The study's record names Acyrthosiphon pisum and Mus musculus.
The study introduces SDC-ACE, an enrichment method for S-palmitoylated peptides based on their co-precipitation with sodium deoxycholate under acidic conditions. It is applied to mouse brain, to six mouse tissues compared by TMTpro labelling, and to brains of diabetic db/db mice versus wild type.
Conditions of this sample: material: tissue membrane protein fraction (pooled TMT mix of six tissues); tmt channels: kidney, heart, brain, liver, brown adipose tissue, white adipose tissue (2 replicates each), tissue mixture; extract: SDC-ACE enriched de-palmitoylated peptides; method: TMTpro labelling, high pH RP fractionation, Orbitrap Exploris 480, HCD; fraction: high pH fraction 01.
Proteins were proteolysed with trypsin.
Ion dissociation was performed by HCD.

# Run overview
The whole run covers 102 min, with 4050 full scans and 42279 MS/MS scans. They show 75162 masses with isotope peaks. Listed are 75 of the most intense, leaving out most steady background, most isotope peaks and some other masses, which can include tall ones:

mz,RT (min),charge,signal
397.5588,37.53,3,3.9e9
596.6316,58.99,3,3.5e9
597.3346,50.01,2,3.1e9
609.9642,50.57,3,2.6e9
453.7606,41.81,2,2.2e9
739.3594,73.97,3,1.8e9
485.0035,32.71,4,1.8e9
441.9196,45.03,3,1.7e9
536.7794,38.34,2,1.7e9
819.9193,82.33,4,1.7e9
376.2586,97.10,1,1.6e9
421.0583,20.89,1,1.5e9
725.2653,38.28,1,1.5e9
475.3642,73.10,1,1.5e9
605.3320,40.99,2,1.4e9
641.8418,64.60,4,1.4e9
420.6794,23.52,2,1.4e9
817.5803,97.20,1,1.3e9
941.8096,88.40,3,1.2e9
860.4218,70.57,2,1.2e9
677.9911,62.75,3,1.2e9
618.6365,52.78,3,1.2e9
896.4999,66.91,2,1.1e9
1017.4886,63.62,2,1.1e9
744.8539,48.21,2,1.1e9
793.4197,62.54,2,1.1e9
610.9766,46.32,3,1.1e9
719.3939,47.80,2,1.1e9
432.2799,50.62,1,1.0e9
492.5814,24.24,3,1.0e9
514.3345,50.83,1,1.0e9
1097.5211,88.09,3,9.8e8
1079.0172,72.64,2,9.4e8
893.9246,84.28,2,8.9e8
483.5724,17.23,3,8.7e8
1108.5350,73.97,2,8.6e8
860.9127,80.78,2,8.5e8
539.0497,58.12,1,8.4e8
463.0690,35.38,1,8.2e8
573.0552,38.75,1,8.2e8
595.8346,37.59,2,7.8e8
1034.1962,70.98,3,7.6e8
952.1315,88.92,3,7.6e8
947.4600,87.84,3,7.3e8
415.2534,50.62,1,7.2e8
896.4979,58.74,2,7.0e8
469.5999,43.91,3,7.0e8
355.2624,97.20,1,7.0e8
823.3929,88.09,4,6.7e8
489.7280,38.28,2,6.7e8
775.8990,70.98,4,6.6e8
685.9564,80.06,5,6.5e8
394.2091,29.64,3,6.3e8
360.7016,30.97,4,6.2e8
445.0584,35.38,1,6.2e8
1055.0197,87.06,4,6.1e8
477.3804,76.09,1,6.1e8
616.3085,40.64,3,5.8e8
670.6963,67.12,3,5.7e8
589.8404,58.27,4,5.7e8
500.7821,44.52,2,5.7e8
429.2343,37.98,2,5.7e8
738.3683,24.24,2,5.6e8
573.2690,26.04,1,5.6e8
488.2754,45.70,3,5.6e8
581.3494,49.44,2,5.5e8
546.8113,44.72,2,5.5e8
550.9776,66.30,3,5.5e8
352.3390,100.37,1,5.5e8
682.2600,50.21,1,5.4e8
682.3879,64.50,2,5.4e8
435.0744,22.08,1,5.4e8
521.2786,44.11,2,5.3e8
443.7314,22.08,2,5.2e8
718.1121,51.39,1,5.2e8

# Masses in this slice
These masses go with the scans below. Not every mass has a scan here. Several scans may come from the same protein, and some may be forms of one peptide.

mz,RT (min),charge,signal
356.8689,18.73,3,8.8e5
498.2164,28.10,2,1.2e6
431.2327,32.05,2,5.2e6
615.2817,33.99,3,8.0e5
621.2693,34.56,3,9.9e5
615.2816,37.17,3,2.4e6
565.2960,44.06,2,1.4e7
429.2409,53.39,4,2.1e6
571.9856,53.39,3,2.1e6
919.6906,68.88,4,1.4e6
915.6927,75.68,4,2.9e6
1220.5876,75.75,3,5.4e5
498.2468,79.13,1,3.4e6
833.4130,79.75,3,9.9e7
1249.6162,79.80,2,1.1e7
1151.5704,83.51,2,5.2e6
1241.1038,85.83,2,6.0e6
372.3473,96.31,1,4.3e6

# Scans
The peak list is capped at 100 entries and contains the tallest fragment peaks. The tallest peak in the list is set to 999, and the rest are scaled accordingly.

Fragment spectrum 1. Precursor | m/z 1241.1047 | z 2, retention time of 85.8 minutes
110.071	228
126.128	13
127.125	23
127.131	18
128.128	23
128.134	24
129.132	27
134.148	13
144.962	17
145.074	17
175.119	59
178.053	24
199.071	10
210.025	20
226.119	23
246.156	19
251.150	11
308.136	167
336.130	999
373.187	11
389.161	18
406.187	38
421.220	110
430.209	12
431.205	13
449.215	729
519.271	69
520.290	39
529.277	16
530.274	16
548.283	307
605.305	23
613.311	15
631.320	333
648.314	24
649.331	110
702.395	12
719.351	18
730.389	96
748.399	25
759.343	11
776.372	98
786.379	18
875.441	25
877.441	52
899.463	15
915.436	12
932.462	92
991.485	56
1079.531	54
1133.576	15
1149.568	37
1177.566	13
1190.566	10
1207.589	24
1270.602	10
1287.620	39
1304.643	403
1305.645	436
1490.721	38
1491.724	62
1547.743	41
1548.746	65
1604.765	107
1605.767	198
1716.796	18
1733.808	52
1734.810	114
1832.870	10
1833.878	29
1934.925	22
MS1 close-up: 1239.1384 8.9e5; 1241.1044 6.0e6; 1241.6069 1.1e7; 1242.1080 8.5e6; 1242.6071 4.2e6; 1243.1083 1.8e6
Top candidate: TN[-17.0265]HLVTVEGGWPQFGVGAEIC[+57.0215]AR
Estimated probability: 70%
Alternatives: -
From: Pyruvate dehydrogenase E1 component subunit beta, mitochondrial (Pdhb, Q9D051), if the peptide is right
Interpreted peaks: 336.130 [b3], 449.215 [b4], 1305.645 [y12 M+1], 1304.643 [y12], 631.320 [b6-H2O], 548.283 [b5], 110.071 [imm. H], 1605.767 [y15 M+1], 308.136 [a3], 649.331 [b6], 421.220 [a4], 1604.765 [y15], 776.372 [y7], 730.389 [b7-H2O], 932.462 [y9], 519.271 [y4], 1548.746 [y14 M+1], 1491.724 [y13 M+1], 175.119 [y1], 991.485 [b10], 1079.531 [y10], 877.441 [b8], 1733.808 [y16], 1547.743 [y14], 520.290 [a5], 1287.620 [y12-NH3], 406.187 [y3], 1490.721 [y13], 1149.568 [a11], 1833.878 [b18], 875.441 [y8], 748.399 [b7], 1207.589 [y11], 648.314 [y5], 226.119 [int PQ], 246.156 [y2], 719.351 [y6], 389.161 [y3-NH3], 530.274 [b5-H2O], 529.277 [int PQFGV], 431.205 [b4-H2O], 1177.566 [b11], 915.436 [y9-NH3], 430.209 [int PQFG], 251.150 [int HL], 373.187 [int PQF], 759.343 [y7-NH3], 1832.870 [y17], 199.071 [b2]

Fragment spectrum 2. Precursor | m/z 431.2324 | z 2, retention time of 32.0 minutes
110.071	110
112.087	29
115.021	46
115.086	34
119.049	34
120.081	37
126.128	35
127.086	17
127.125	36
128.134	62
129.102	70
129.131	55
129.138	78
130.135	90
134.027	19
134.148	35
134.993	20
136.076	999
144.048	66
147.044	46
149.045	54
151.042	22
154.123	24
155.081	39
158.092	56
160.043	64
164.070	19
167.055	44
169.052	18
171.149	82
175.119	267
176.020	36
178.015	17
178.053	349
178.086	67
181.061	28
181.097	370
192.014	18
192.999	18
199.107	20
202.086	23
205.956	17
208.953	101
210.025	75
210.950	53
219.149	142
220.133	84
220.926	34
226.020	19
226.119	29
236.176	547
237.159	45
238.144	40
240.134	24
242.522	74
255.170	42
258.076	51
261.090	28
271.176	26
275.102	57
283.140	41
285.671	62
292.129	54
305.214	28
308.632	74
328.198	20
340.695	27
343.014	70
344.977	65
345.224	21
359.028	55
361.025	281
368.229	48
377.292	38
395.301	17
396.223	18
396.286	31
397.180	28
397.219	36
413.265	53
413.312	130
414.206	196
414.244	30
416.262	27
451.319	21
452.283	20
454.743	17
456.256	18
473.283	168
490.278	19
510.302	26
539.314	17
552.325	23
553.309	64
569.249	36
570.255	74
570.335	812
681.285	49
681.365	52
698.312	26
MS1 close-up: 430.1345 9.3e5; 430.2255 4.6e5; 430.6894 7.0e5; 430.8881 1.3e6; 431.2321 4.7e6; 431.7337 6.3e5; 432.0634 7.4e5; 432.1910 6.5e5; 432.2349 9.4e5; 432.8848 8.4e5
Top candidate: YQPGAGLR
Estimated probability: 98%
Alternatives: -
From: Sphingosine 1-phosphate receptor 5 (S1pr5, Q91X56)
Interpreted peaks: 136.076 [imm. Y], 570.335 [y6], 175.119 [y1], 473.283 [y5], 553.309 [y6-NH3], 285.671 [y6(2+)], 275.102 [b2-NH3], 158.092 [y1-NH3], 292.129 [b2], 681.365 [y7-NH3], 283.140 [int QPG], 226.119 [int PGA], 112.087 [imm. R-NH3], 416.262 [y4], 271.176 [y2-NH3], 345.224 [y3], 328.198 [y3-NH3], 396.223 [int PGAGL], 456.256 [y5-NH3]

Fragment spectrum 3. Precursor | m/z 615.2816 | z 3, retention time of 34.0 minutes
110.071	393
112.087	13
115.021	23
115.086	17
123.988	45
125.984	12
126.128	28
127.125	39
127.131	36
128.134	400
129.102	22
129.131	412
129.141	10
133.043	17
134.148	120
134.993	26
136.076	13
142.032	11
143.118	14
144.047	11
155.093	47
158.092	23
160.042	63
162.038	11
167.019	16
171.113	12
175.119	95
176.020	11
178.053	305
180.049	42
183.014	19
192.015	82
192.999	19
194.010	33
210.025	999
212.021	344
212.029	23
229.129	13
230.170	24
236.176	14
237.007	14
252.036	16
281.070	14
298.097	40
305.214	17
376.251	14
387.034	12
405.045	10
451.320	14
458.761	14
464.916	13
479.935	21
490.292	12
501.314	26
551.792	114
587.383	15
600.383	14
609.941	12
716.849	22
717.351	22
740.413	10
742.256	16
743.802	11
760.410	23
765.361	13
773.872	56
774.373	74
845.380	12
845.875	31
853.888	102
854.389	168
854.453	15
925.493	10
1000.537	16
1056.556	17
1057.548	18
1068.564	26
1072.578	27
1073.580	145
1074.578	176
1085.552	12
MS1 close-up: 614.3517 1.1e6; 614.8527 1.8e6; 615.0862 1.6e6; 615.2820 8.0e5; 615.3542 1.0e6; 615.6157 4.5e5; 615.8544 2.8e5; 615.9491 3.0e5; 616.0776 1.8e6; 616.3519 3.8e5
Top candidate: HC[+57.0215]NSQN[+0.9840]GERC[+57.0215]VAALAR
Estimated probability: 90%
Alternatives: HC[+57.0215]NSQ[+0.9840]NGERC[+57.0215]VAALAR, probability 5%
The peaks do not settle the modification site.
From: Cytosolic acyl coenzyme A thioester hydrolase (Acot7, Q91V12)
Interpreted peaks, assuming the first: 110.071 [imm. H], 854.389 [y15(2+) M+1], 551.792 [y10(2+)], 853.888 [y15(2+)], 175.119 [y1], 774.373 [y14(2+) M+1], 773.872 [y14(2+)], 298.097 [b2], 501.314 [y5], 760.410 [y7], 158.092 [y1-NH3], 717.351 [y13(2+) M+1], 716.849 [y13(2+)], 133.043 [imm. C(cam)], 742.256 [b6], 458.761 [y8(2+)], 600.383 [y6], 765.361 [y14-NH3(2+)], 229.129 [y2-NH3], 112.087 [imm. R-NH3], 845.380 [y15-NH3(2+)], 1085.552 [y10-NH3]

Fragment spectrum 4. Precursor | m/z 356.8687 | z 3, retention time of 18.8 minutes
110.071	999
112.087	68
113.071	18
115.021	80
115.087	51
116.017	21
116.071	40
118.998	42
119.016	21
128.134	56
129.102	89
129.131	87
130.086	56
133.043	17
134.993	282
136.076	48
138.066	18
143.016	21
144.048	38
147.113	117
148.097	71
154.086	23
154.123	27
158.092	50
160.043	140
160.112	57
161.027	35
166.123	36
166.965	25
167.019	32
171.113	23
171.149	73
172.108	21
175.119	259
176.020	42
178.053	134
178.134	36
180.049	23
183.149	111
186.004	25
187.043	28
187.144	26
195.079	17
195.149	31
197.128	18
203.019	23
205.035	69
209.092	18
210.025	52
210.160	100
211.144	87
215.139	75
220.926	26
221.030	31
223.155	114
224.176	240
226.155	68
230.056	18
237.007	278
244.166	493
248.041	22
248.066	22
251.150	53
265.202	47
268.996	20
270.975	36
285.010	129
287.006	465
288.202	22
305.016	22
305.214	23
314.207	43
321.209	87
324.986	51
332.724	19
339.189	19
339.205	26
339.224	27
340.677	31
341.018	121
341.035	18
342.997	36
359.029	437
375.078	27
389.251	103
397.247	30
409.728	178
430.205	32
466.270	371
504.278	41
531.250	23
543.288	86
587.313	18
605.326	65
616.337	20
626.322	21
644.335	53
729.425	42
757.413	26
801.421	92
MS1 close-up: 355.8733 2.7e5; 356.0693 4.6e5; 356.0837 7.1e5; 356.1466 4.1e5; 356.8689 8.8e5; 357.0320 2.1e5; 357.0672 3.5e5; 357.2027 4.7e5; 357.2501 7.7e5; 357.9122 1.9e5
Top candidate: HLGRTDTIR
Estimated probability: 99%
Alternatives: -
From: Carnitine O-acetyltransferase (Crat, P47934)
Interpreted peaks: 110.071 [imm. H], 466.270 [y8(2+)], 175.119 [y1], 409.728 [y7(2+)], 223.155 [a2], 389.251 [y3], 801.421 [y7-NH3], 112.087 [imm. R-NH3], 605.326 [y5], 251.150 [b2], 158.092 [y1-NH3], 504.278 [y4], 430.205 [int GRTD], 340.677 [b6(2+)], 288.202 [y2], 587.313 [y5-H2O]

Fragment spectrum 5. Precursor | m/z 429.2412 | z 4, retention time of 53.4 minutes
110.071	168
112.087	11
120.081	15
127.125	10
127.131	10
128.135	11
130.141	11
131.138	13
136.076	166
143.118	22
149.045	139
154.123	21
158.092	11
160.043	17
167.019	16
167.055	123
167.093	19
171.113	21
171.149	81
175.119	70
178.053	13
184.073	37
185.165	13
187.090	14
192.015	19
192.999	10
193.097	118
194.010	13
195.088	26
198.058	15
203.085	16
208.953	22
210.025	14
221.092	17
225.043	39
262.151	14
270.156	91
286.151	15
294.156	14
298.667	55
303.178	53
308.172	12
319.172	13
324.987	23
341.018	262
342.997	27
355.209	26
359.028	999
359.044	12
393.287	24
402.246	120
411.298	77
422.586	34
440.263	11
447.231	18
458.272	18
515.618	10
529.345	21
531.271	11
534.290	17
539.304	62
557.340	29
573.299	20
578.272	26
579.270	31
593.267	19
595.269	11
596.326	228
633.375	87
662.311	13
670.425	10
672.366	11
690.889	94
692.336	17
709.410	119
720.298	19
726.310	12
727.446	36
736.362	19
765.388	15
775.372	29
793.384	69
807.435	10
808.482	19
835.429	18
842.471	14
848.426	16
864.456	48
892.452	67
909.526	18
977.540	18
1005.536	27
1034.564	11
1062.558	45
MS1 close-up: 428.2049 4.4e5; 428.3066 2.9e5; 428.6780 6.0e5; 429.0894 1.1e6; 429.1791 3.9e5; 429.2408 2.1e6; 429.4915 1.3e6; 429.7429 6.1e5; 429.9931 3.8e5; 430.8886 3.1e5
Top candidate: LGYDTRVTVLGHVQR
Estimated probability: 99%
Alternatives: -
From: ATP-dependent 6-phosphofructokinase, muscle type (Pfkm, P47857)
Interpreted peaks: 596.326 [y5], 110.071 [imm. H], 136.076 [imm. Y], 402.246 [y3], 709.410 [y6], 690.889 [y12(2+)], 270.156 [y4(2+)], 633.375 [y11(2+)], 175.119 [y1], 539.304 [y4], 298.667 [y5(2+)], 303.178 [y2], 422.586 [y11(3+)], 1005.536 [b9], 355.209 [y6(2+)], 143.118 [a2], 171.113 [b2], 808.482 [y7], 458.272 [int TRVT], 909.526 [y8], 977.540 [a9], 534.290 [y14(3+)], 286.151 [y2-NH3], 294.156 [int GHV], 308.172 [int LGH], 158.092 [y1-NH3], 112.087 [imm. R-NH3]

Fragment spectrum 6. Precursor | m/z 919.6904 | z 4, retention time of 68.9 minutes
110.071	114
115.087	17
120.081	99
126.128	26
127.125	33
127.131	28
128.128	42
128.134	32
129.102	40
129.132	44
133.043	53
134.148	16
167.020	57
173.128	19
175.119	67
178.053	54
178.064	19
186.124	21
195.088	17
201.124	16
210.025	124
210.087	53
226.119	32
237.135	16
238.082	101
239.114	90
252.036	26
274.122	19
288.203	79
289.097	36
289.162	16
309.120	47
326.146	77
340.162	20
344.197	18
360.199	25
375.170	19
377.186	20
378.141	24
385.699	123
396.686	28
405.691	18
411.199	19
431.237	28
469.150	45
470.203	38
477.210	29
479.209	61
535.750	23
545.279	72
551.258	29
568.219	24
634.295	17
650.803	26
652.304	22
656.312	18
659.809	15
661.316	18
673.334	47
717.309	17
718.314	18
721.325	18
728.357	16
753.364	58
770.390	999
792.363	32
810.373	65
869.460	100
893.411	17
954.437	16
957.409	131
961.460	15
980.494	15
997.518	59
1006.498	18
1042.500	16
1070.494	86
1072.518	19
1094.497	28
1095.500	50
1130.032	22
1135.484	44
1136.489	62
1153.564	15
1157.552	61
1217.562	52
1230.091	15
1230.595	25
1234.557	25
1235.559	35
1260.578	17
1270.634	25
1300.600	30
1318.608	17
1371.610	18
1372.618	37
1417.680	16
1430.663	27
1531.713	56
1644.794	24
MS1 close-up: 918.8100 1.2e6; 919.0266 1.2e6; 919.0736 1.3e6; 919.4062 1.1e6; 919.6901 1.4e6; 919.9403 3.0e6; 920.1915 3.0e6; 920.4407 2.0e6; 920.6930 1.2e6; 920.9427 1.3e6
Top candidate: THSPQTSAM[+15.9949]LFTVDNEAGKITC[+57.0215]LC[+57.0215]QVPQNAANR
Estimated probability: 99%
Alternatives: -
From: Alanine--tRNA ligase, cytoplasmic (Aars1, Q8BGQ7)
Interpreted peaks: 770.390 [y7], 957.409 [b9], 385.699 [y7(2+)], 110.071 [imm. H], 869.460 [y8], 120.081 [imm. F], 239.114 [b2], 1070.494 [b10], 326.146 [b3], 545.279 [y5], 175.119 [y1], 810.373 [b8], 1157.552 [y10], 479.209 [b9(2+)], 997.518 [y9], 753.364 [y7-NH3], 1531.713 [y13], 133.043 [imm. C(cam)], 1217.562 [b11], 673.334 [y6], 470.203 [b9-H2O(2+)], 289.097 [int C[+57.0215]Q], 226.119 [int PQ], 792.363 [b8-H2O], 1300.600 [b12-H2O], 551.258 [b5], 431.237 [y4], 396.686 [b8-H2O(2+)], 1430.663 [y12], 650.803 [b12-H2O(2+)], 360.199 [y3], 1230.595 [y22(2+) M+1], 1270.634 [y11], 1644.794 [y14], 535.750 [b10(2+)], 1130.032 [y20(2+)], 652.304 [b6], 186.124 [int GK], 340.162 [int PQN], 377.186 [y7-NH3(2+)], 173.128 [int TV-CO], 1072.518 [y19(2+)], 274.122 [int C[+57.0215]L], 375.170 [int ITC[+57.0215]], 411.199 [int PQNA], 656.312 [y6-NH3], 405.691 [b8(2+)], 1006.498 [y18-H2O(2+)], 721.325 [b7-H2O], 634.295 [b6-H2O], 893.411 [b9-CH4SO], 1318.608 [b12], 289.162 [y2], 1042.500 [y28(3+)], 1417.680 [b13], 201.124 [int TV], 659.809 [b12(2+)], 980.494 [y9-NH3], 1230.091 [y22(2+)], 1153.564 [b11-CH4SO]

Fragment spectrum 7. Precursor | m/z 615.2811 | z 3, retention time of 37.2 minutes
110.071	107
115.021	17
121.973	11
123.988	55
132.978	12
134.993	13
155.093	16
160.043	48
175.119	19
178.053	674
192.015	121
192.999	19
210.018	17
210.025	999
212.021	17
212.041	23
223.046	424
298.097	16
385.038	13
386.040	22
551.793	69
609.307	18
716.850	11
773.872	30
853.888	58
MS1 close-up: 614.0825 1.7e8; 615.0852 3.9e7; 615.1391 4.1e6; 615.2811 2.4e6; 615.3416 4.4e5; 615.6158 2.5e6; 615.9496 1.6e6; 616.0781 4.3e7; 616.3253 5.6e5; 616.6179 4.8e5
Same precursor as scan 3, but 3 min later. The peaks in common include that scan's b2, y1, y10(2+), y13(2+), y14(2+) and y15(2+).
Top candidate: HC[+57.0215]NSQN[+0.9840]GERC[+57.0215]VAALAR
Estimated probability: 90%
Alternatives: -
From: Cytosolic acyl coenzyme A thioester hydrolase (Acot7, Q91V12)
Interpreted peaks: 110.071 [imm. H], 551.793 [y10(2+)], 853.888 [y15(2+)], 773.872 [y14(2+)], 175.119 [y1], 609.307 [y11(2+)], 298.097 [b2], 716.850 [y13(2+)]

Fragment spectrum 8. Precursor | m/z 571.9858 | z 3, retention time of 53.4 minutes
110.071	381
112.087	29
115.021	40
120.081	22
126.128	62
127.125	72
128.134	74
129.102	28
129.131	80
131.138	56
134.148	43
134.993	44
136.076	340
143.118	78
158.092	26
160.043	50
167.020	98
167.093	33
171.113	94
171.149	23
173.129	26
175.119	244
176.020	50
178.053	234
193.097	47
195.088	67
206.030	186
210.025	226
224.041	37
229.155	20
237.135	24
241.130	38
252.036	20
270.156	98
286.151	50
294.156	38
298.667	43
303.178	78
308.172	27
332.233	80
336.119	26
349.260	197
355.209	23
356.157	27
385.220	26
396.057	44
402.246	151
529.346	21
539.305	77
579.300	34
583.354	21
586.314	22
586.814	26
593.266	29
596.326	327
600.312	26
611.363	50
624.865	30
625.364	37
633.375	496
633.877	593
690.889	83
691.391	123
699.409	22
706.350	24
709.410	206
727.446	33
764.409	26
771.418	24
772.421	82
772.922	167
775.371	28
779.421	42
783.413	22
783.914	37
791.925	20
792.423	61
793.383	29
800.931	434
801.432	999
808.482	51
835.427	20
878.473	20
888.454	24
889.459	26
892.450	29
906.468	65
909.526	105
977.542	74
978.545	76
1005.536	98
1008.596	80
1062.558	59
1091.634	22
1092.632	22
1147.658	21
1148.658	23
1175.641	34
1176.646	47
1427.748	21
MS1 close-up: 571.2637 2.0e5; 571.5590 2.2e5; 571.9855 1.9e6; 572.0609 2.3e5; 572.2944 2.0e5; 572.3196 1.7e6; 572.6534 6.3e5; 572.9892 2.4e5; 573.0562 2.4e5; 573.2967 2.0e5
The same neutral mass as scan 5, at another charge and at about the same time. Recurring here: that scan's y5, y5(2+), y6, y6(2+), y7, y8, y11(2+) and y12(2+).
Top candidate: LGYDTRVTVLGHVQR
Estimated probability: 99%
Alternatives: -
From: ATP-dependent 6-phosphofructokinase, muscle type (Pfkm, P47857)
Interpreted peaks: 633.877 [y11(2+) M+1], 633.375 [y11(2+)], 800.931 [y14(2+)], 110.071 [imm. H], 136.076 [imm. Y], 596.326 [y5], 175.119 [y1], 709.410 [y6], 402.246 [y3], 691.391 [y12(2+) M+1], 909.526 [y8], 1005.536 [b9], 270.156 [y4(2+)], 171.113 [b2], 690.889 [y12(2+)], 772.421 [y13(2+)], 1008.596 [y9], 143.118 [a2], 303.178 [y2], 539.305 [y4], 978.545 [a9 M+1], 977.542 [a9], 195.088 [int GH], 906.468 [b8], 792.423 [y14-NH3(2+)], 808.482 [y7], 286.151 [y2-NH3], 1176.646 [b11 M+1], 298.667 [y5(2+)], 294.156 [int GHV], 625.364 [y11-NH3(2+) M+1], 579.300 [y5-NH3], 1175.641 [b11], 167.093 [int GH-CO], 624.865 [y11-NH3(2+)], 112.087 [imm. R-NH3], 308.172 [int LGH], 336.119 [int GYD], 158.092 [y1-NH3], 889.459 [b8-H2O M+1], 385.220 [y3-NH3], 888.454 [b8-H2O], 706.350 [b6], 237.135 [int HV], 355.209 [y6(2+)], 791.925 [y14-H2O(2+)], 878.473 [a8]

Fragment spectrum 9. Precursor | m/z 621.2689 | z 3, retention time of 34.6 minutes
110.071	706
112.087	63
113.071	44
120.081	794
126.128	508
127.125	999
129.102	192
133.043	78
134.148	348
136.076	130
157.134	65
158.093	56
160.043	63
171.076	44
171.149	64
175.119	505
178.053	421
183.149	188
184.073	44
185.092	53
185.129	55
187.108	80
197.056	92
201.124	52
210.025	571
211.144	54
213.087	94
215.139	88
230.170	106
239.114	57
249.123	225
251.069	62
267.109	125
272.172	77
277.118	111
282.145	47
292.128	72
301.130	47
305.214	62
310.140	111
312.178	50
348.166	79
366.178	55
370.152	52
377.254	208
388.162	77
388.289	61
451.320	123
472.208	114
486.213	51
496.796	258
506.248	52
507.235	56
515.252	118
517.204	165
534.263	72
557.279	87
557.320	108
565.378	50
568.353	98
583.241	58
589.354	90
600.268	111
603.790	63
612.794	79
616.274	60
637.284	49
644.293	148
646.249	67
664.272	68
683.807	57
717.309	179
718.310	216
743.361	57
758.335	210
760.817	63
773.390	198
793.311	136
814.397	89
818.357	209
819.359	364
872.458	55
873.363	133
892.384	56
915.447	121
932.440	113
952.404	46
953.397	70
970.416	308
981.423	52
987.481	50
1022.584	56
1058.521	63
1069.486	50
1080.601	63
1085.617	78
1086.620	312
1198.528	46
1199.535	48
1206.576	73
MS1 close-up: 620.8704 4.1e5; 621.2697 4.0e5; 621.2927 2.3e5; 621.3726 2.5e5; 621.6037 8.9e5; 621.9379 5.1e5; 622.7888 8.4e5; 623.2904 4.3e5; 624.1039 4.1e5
Top candidate: FESYHEVPDGTQC[+57.0215]HR
Estimated probability: 99%
Alternatives: -
From: NADH dehydrogenase [ubiquinone] 1 alpha subcomplex subunit 11 (Ndufa11, Q9D8B4)
Interpreted peaks: 120.081 [imm. F], 110.071 [imm. H], 175.119 [y1], 970.416 [y8], 249.123 [a2], 758.335 [y6], 517.204 [int ESYH], 793.311 [b6], 873.363 [y7], 136.076 [imm. Y], 472.208 [y3], 600.268 [y4], 277.118 [b2], 348.166 [int HEV-H2O], 133.043 [imm. C(cam)], 388.162 [int SYH], 953.397 [y8-NH3], 664.272 [b5], 112.087 [imm. R-NH3], 583.241 [y4-NH3], 892.384 [b7], 158.093 [y1-NH3], 366.178 [int HEV], 370.152 [int SYH-H2O], 486.213 [b8-H2O(2+)], 1069.486 [y9], 312.178 [y2], 1199.535 [y10 M+1], 1198.528 [y10], 952.404 [y8-H2O]

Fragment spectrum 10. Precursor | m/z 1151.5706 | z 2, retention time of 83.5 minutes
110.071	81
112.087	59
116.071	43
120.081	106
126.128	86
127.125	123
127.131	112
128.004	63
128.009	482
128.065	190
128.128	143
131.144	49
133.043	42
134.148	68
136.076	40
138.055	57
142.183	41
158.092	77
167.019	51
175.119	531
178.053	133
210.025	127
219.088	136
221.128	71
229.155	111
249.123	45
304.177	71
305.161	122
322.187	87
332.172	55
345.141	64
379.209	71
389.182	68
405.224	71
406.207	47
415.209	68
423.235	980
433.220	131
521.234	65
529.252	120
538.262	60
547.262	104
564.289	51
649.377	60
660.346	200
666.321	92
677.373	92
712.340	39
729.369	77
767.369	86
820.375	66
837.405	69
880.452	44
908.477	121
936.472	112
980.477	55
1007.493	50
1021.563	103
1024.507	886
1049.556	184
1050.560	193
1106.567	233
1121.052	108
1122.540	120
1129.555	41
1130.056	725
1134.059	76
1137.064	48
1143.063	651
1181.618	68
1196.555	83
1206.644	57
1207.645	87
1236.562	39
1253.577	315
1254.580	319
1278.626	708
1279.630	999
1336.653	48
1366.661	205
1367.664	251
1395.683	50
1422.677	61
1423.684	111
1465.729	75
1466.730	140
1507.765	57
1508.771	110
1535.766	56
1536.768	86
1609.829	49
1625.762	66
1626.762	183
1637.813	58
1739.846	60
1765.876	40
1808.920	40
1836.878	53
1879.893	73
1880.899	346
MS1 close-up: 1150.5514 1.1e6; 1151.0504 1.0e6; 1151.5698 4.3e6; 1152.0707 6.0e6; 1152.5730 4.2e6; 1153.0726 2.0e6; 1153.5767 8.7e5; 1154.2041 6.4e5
Top candidate: none found

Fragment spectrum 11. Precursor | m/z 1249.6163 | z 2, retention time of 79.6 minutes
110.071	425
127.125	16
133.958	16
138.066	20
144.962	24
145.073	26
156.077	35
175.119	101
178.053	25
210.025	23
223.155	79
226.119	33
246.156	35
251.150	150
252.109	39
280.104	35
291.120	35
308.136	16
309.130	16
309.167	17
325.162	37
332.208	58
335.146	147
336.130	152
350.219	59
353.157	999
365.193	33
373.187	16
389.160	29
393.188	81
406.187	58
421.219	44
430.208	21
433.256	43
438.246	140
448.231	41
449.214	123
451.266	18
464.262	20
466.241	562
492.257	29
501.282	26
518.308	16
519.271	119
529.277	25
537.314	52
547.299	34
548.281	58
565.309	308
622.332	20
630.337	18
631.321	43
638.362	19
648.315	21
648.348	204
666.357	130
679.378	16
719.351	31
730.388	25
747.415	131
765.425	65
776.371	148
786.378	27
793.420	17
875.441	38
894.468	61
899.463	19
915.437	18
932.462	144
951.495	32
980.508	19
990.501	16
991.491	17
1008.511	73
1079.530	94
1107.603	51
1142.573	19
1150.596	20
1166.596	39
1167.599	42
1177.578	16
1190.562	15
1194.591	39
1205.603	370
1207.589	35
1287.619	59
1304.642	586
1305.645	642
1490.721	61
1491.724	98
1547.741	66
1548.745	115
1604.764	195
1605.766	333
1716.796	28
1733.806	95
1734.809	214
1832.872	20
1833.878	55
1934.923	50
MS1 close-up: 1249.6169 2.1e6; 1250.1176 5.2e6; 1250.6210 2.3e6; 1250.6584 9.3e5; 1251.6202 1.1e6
Top candidate: TNHLVTVEGGWPQFGVGAEIC[+57.0215]AR
Estimated probability: 99%
Alternatives: -
From: Pyruvate dehydrogenase E1 component subunit beta, mitochondrial (Pdhb, Q9D051)
Interpreted peaks: 353.157 [b3], 1305.645 [y12 M+1], 1304.642 [y12], 466.241 [b4], 110.071 [imm. H], 1605.766 [y15 M+1], 565.309 [b5], 648.348 [b6-H2O], 1604.764 [y15], 336.130 [b3-NH3], 251.150 [int HL], 776.371 [y7], 335.146 [b3-H2O], 932.462 [y9], 438.246 [a4], 747.415 [b7-H2O], 666.357 [b6], 449.214 [b4-NH3], 519.271 [y4], 1548.745 [y14 M+1], 175.119 [y1], 1491.724 [y13 M+1], 1733.806 [y16], 1079.530 [y10], 223.155 [int HL-CO], 1008.511 [b10], 1547.741 [y14], 765.425 [b7], 894.468 [b8], 1490.721 [y13], 1287.619 [y12-NH3], 350.219 [int HLV], 548.281 [b5-NH3], 406.187 [y3], 1833.878 [b18-NH3], 537.314 [a5], 1167.599 [a11 M+1], 448.231 [b4-H2O], 1166.596 [a11], 252.109 [int NH], 1194.591 [b11], 875.441 [y8], 325.162 [a3], 1207.589 [y11], 246.156 [y2], 547.299 [b5-H2O], 365.193 [int NHL], 226.119 [int PQ], 951.495 [b9], 719.351 [y6], 389.160 [y3-NH3], 529.277 [int PQFGV], 430.208 [int PQFG], 648.315 [y5], 464.262 [int NHLV], 1832.872 [y17], 638.362 [a6], 451.266 [int HLVT], 915.437 [y9-NH3], 991.491 [b10-NH3], 373.187 [int PQF], 1190.562 [y11-NH3]

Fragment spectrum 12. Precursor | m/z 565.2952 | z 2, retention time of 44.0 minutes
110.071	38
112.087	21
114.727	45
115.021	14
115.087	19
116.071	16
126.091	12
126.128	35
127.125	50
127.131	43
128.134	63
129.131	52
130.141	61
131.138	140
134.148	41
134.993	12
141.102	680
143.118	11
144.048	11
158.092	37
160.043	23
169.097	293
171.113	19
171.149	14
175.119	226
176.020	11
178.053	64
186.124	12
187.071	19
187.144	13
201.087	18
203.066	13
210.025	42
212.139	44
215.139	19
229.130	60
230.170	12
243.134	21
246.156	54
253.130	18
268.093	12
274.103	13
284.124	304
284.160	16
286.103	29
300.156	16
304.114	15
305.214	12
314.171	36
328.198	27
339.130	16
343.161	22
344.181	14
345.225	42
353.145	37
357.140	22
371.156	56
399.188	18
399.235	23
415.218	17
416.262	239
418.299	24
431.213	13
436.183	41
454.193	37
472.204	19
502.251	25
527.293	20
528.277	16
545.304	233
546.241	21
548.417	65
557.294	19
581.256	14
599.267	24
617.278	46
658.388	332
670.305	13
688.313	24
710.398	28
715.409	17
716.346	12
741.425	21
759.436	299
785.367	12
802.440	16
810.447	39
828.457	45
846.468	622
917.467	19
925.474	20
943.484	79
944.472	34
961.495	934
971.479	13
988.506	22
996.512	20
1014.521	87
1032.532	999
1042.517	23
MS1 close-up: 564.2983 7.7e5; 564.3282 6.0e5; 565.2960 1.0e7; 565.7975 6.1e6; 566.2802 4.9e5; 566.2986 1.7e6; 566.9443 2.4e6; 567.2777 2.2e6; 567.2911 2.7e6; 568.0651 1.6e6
Top candidate: PADSTLEAVAR
Estimated probability: 99%
Alternatives: -
From: NADH dehydrogenase [ubiquinone] 1 alpha subcomplex subunit 11 (Ndufa11, Q9D8B4)
Interpreted peaks: 1032.532 [y10], 961.495 [y9], 141.102 [a2], 846.468 [y8], 658.388 [y6], 284.124 [b3], 759.436 [y7], 169.097 [b2], 416.262 [y4], 545.304 [y5], 175.119 [y1], 1014.521 [y10-H2O], 943.484 [y9-H2O], 229.130 [y2-NH3], 371.156 [b4], 246.156 [y2], 828.457 [y8-H2O], 345.225 [y3], 158.092 [y1-NH3], 454.193 [b5-H2O], 353.145 [b4-H2O], 314.171 [int LEA], 944.472 [y9-NH3], 286.103 [int DST-H2O], 328.198 [y3-NH3], 399.235 [y4-NH3], 343.161 [a4], 112.087 [imm. R-NH3], 243.134 [int LE], 741.425 [y7-H2O], 527.293 [y5-H2O], 472.204 [b5], 215.139 [int TL], 187.071 [int AD], 171.113 [int AV], 201.087 [int EA], 415.218 [int TLEA], 528.277 [y5-NH3], 300.156 [int EAV], 304.114 [int DST], 344.181 [int TLE], 203.066 [int DS], 187.144 [int TL-CO], 274.103 [int ADS], 431.213 [int STLE], 785.367 [b8], 143.118 [int AV-CO]

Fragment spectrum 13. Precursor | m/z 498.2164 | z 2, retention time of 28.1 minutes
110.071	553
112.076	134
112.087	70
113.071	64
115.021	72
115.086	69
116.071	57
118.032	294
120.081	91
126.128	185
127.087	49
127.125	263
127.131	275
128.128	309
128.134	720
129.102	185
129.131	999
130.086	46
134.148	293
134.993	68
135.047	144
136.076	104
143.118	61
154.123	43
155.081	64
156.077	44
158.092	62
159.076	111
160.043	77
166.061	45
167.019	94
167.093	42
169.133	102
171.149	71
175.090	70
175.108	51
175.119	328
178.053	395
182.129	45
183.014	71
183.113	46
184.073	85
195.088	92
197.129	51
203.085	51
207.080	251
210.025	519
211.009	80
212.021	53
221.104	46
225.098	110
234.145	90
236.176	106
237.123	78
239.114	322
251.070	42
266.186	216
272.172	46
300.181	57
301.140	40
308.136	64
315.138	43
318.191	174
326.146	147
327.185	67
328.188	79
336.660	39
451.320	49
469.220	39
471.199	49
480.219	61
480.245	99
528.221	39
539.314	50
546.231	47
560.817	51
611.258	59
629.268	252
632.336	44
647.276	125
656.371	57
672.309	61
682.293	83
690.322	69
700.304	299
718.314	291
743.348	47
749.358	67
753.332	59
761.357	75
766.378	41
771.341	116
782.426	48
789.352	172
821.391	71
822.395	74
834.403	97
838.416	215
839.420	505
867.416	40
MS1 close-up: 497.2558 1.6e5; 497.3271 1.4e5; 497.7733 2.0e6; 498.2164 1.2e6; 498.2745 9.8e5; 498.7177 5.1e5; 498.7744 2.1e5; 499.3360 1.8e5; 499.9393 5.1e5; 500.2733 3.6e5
Top candidate: THSYGTAAMG
Estimated probability: 99%
Alternatives: -
From: NADH dehydrogenase [ubiquinone] 1 alpha subcomplex subunit 11 (Ndufa11, Q9D8B4)
Interpreted peaks: 110.071 [imm. H], 239.114 [b2], 700.304 [b7-H2O], 718.314 [b7], 629.268 [b6-H2O], 207.080 [y2], 789.352 [b8], 326.146 [b3], 647.276 [b6], 771.341 [b8-H2O], 136.076 [imm. Y], 761.357 [a8], 690.322 [a7], 308.136 [b3-H2O], 471.199 [b4-H2O], 546.231 [b5], 221.104 [b2-H2O], 315.138 [b6-H2O(2+)], 528.221 [b5-H2O]

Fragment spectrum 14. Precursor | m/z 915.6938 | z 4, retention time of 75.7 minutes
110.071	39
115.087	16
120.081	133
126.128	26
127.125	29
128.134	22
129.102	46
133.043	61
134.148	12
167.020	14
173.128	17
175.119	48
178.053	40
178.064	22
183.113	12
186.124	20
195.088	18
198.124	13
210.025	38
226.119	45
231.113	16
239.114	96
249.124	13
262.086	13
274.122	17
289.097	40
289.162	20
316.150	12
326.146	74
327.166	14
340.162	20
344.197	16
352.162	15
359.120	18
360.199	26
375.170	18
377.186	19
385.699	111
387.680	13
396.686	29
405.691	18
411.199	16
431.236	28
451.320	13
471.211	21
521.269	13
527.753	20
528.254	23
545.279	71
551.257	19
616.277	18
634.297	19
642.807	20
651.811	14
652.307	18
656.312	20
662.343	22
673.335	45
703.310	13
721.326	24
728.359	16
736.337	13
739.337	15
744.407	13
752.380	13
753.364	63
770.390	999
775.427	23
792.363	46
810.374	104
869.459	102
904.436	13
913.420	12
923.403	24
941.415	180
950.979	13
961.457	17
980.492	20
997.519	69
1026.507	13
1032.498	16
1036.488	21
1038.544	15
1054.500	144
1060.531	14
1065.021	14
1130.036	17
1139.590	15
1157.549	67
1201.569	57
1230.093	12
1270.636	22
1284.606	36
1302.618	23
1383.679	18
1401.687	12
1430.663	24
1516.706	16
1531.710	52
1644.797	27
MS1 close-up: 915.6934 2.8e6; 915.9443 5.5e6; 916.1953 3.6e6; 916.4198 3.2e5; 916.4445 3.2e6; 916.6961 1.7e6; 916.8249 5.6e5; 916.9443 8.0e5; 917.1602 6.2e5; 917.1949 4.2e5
Against scan 6, this peptide measures about 15.99 Da lighter. Shared peaks include that scan's y9, y10, y11, y12, y13, y14, y20(2+) and y22(2+). Shifted by that mass, divided by the ion's charge: scan 6's b9 to 941.415, b9(2+) to 471.211, b10 to 1054.500, b10(2+) to 527.753, b11 to 1201.569.
Top candidate: THSPQTSAMLFTVDNEAGKITC[+57.0215]LC[+57.0215]QVPQNAANR
Estimated probability: 99%
Alternatives: -
From: Alanine--tRNA ligase, cytoplasmic (Aars1, Q8BGQ7)
Interpreted peaks: 770.390 [y7], 941.415 [b9], 1054.500 [b10], 120.081 [imm. F], 385.699 [y7(2+)], 810.374 [b8], 869.459 [y8], 239.114 [b2], 326.146 [b3], 545.279 [y5], 997.519 [y9], 1157.549 [y10], 753.364 [y7-NH3], 133.043 [imm. C(cam)], 1201.569 [b11], 1531.710 [y13], 175.119 [y1], 792.363 [b8-H2O], 673.335 [y6], 226.119 [int PQ], 289.097 [int C[+57.0215]Q], 110.071 [imm. H], 1284.606 [b12-H2O], 396.686 [b8-H2O(2+)], 431.236 [y4], 1644.797 [y14], 360.199 [y3], 923.403 [b9-H2O], 721.326 [b7-H2O], 1430.663 [y12], 528.254 [y5-NH3], 1302.618 [b12], 1270.636 [y11], 471.211 [b9(2+)], 1036.488 [b10-H2O], 642.807 [b12-H2O(2+)], 186.124 [int GK], 527.753 [b10(2+)], 289.162 [y2], 656.312 [y6-NH3], 980.492 [y9-NH3], 340.162 [int PQN], 551.257 [b5], 377.186 [y7-NH3(2+)], 634.297 [b6-H2O], 375.170 [int ITC[+57.0215]], 1383.679 [b13-H2O], 359.120 [int DNE], 652.307 [b6], 616.277 [int PQTSAM], 405.691 [b8(2+)], 1130.036 [y20(2+)], 274.122 [int C[+57.0215]L], 411.199 [int PQNA], 231.113 [int FT-H2O], 1516.706 [b14], 739.337 [b7], 327.166 [int PQT], 1065.021 [b20(2+)], 651.811 [b12(2+)], 249.124 [int FT], 262.086 [int TC[+57.0215]], 950.979 [y17(2+)], 198.124 [int PQ-CO], 1026.507 [a10], 1401.687 [b13], 1230.093 [y22(2+)], 913.420 [a9], 316.150 [int TVD]

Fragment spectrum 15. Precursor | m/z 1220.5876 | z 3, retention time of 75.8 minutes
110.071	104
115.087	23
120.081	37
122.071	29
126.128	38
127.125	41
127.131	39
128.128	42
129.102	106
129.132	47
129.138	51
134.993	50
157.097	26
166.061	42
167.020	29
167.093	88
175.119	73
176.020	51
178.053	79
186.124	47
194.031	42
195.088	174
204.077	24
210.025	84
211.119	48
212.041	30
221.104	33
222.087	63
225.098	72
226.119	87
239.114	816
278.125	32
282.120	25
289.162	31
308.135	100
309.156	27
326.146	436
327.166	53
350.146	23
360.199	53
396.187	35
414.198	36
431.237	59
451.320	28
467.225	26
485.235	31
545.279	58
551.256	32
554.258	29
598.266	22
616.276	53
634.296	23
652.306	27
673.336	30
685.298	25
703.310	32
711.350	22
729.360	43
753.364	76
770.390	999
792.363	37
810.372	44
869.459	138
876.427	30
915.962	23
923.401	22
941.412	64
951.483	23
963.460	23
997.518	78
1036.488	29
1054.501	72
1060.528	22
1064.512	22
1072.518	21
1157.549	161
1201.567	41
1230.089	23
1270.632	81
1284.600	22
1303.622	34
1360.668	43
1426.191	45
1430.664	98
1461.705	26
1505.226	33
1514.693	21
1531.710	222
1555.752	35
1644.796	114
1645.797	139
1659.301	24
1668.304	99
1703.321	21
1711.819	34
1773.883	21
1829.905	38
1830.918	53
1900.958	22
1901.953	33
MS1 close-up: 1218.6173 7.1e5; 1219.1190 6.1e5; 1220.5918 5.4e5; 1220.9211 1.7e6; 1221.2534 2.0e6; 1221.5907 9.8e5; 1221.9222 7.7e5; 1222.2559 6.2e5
The same neutral mass as scan 14, in a different charge state and at about the same time. The peaks in common include that scan's y8, y9, y10, y11, y12, y13, y14 and y22(2+).
Top candidate: THSPQTSAMLFTVDNEAGKITC[+57.0215]LC[+57.0215]QVPQNAANR
Estimated probability: 99%
Alternatives: -
From: Alanine--tRNA ligase, cytoplasmic (Aars1, Q8BGQ7)
Interpreted peaks: 770.390 [y7], 239.114 [b2], 326.146 [b3], 1531.710 [y13], 1157.549 [y10], 1645.797 [y14 M+1], 869.459 [y8], 1644.796 [y14], 110.071 [imm. H], 308.135 [b3-H2O], 1430.664 [y12], 226.119 [int PQ], 1270.632 [y11], 997.518 [y9], 753.364 [y7-NH3], 175.119 [y1], 1054.501 [b10], 225.098 [int HS], 941.412 [b9], 431.237 [y4], 545.279 [y5], 360.199 [y3], 327.166 [int PQT], 616.276 [int PQTSAM], 1830.918 [y16 M+1], 211.119 [a2], 186.124 [int GK], 810.372 [b8], 1201.567 [b11], 1829.905 [y16], 120.081 [imm. F], 792.363 [b8-H2O], 414.198 [int SPQT], 1303.622 [y23(2+)], 1901.953 [y17 M+1], 221.104 [b2-H2O], 551.256 [b5], 289.162 [y2], 485.235 [int PQTSA], 673.336 [y6], 1036.488 [b10-H2O], 309.156 [int PQT-H2O], 652.306 [b6], 1659.301 [y30-NH3(2+)], 634.296 [b6-H2O], 1230.089 [y22(2+)], 1900.958 [y17], 923.401 [b9-H2O], 1284.600 [b12-H2O], 1072.518 [y19(2+)], 1514.693 [y13-NH3]

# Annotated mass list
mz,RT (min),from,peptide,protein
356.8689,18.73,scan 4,HLGRTDTIR,Crat
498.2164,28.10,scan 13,THSYGTAAMG,Ndufa11
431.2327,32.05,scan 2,YQPGAGLR,S1pr5
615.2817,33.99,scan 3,HC[+57.0215]NSQN[+0.9840]GERC[+57.0215]VAALAR (site uncertain),Acot7
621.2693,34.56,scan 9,FESYHEVPDGTQC[+57.0215]HR,Ndufa11
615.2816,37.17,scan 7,HC[+57.0215]NSQN[+0.9840]GERC[+57.0215]VAALAR,Acot7
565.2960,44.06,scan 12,PADSTLEAVAR,Ndufa11
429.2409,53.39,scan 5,LGYDTRVTVLGHVQR,Pfkm
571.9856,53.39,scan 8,LGYDTRVTVLGHVQR,Pfkm
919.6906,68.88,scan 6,THSPQTSAM[+15.9949]LFTVDNEAGKITC[+57.0215]LC[+57.0215]QVPQNAANR,Aars1
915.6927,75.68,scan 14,THSPQTSAMLFTVDNEAGKITC[+57.0215]LC[+57.0215]QVPQNAANR,Aars1
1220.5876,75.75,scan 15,THSPQTSAMLFTVDNEAGKITC[+57.0215]LC[+57.0215]QVPQNAANR,Aars1
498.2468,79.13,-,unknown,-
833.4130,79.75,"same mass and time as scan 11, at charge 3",TNHLVTVEGGWPQFGVGAEIC[+57.0215]AR,Pdhb
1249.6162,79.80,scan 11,TNHLVTVEGGWPQFGVGAEIC[+57.0215]AR,Pdhb
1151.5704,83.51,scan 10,unknown,-
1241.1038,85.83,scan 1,TN[-17.0265]HLVTVEGGWPQFGVGAEIC[+57.0215]AR (uncertain),"Pdhb, if the peptide is right"
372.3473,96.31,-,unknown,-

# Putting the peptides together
- Scans 9, 12 and 13: 3 peptides of NADH dehydrogenase [ubiquinone] 1 alpha subcomplex subunit 11 (Ndufa11, Q9D8B4). These scans cover residues 6-20, 45-55 and 105-114 of its 141 residues.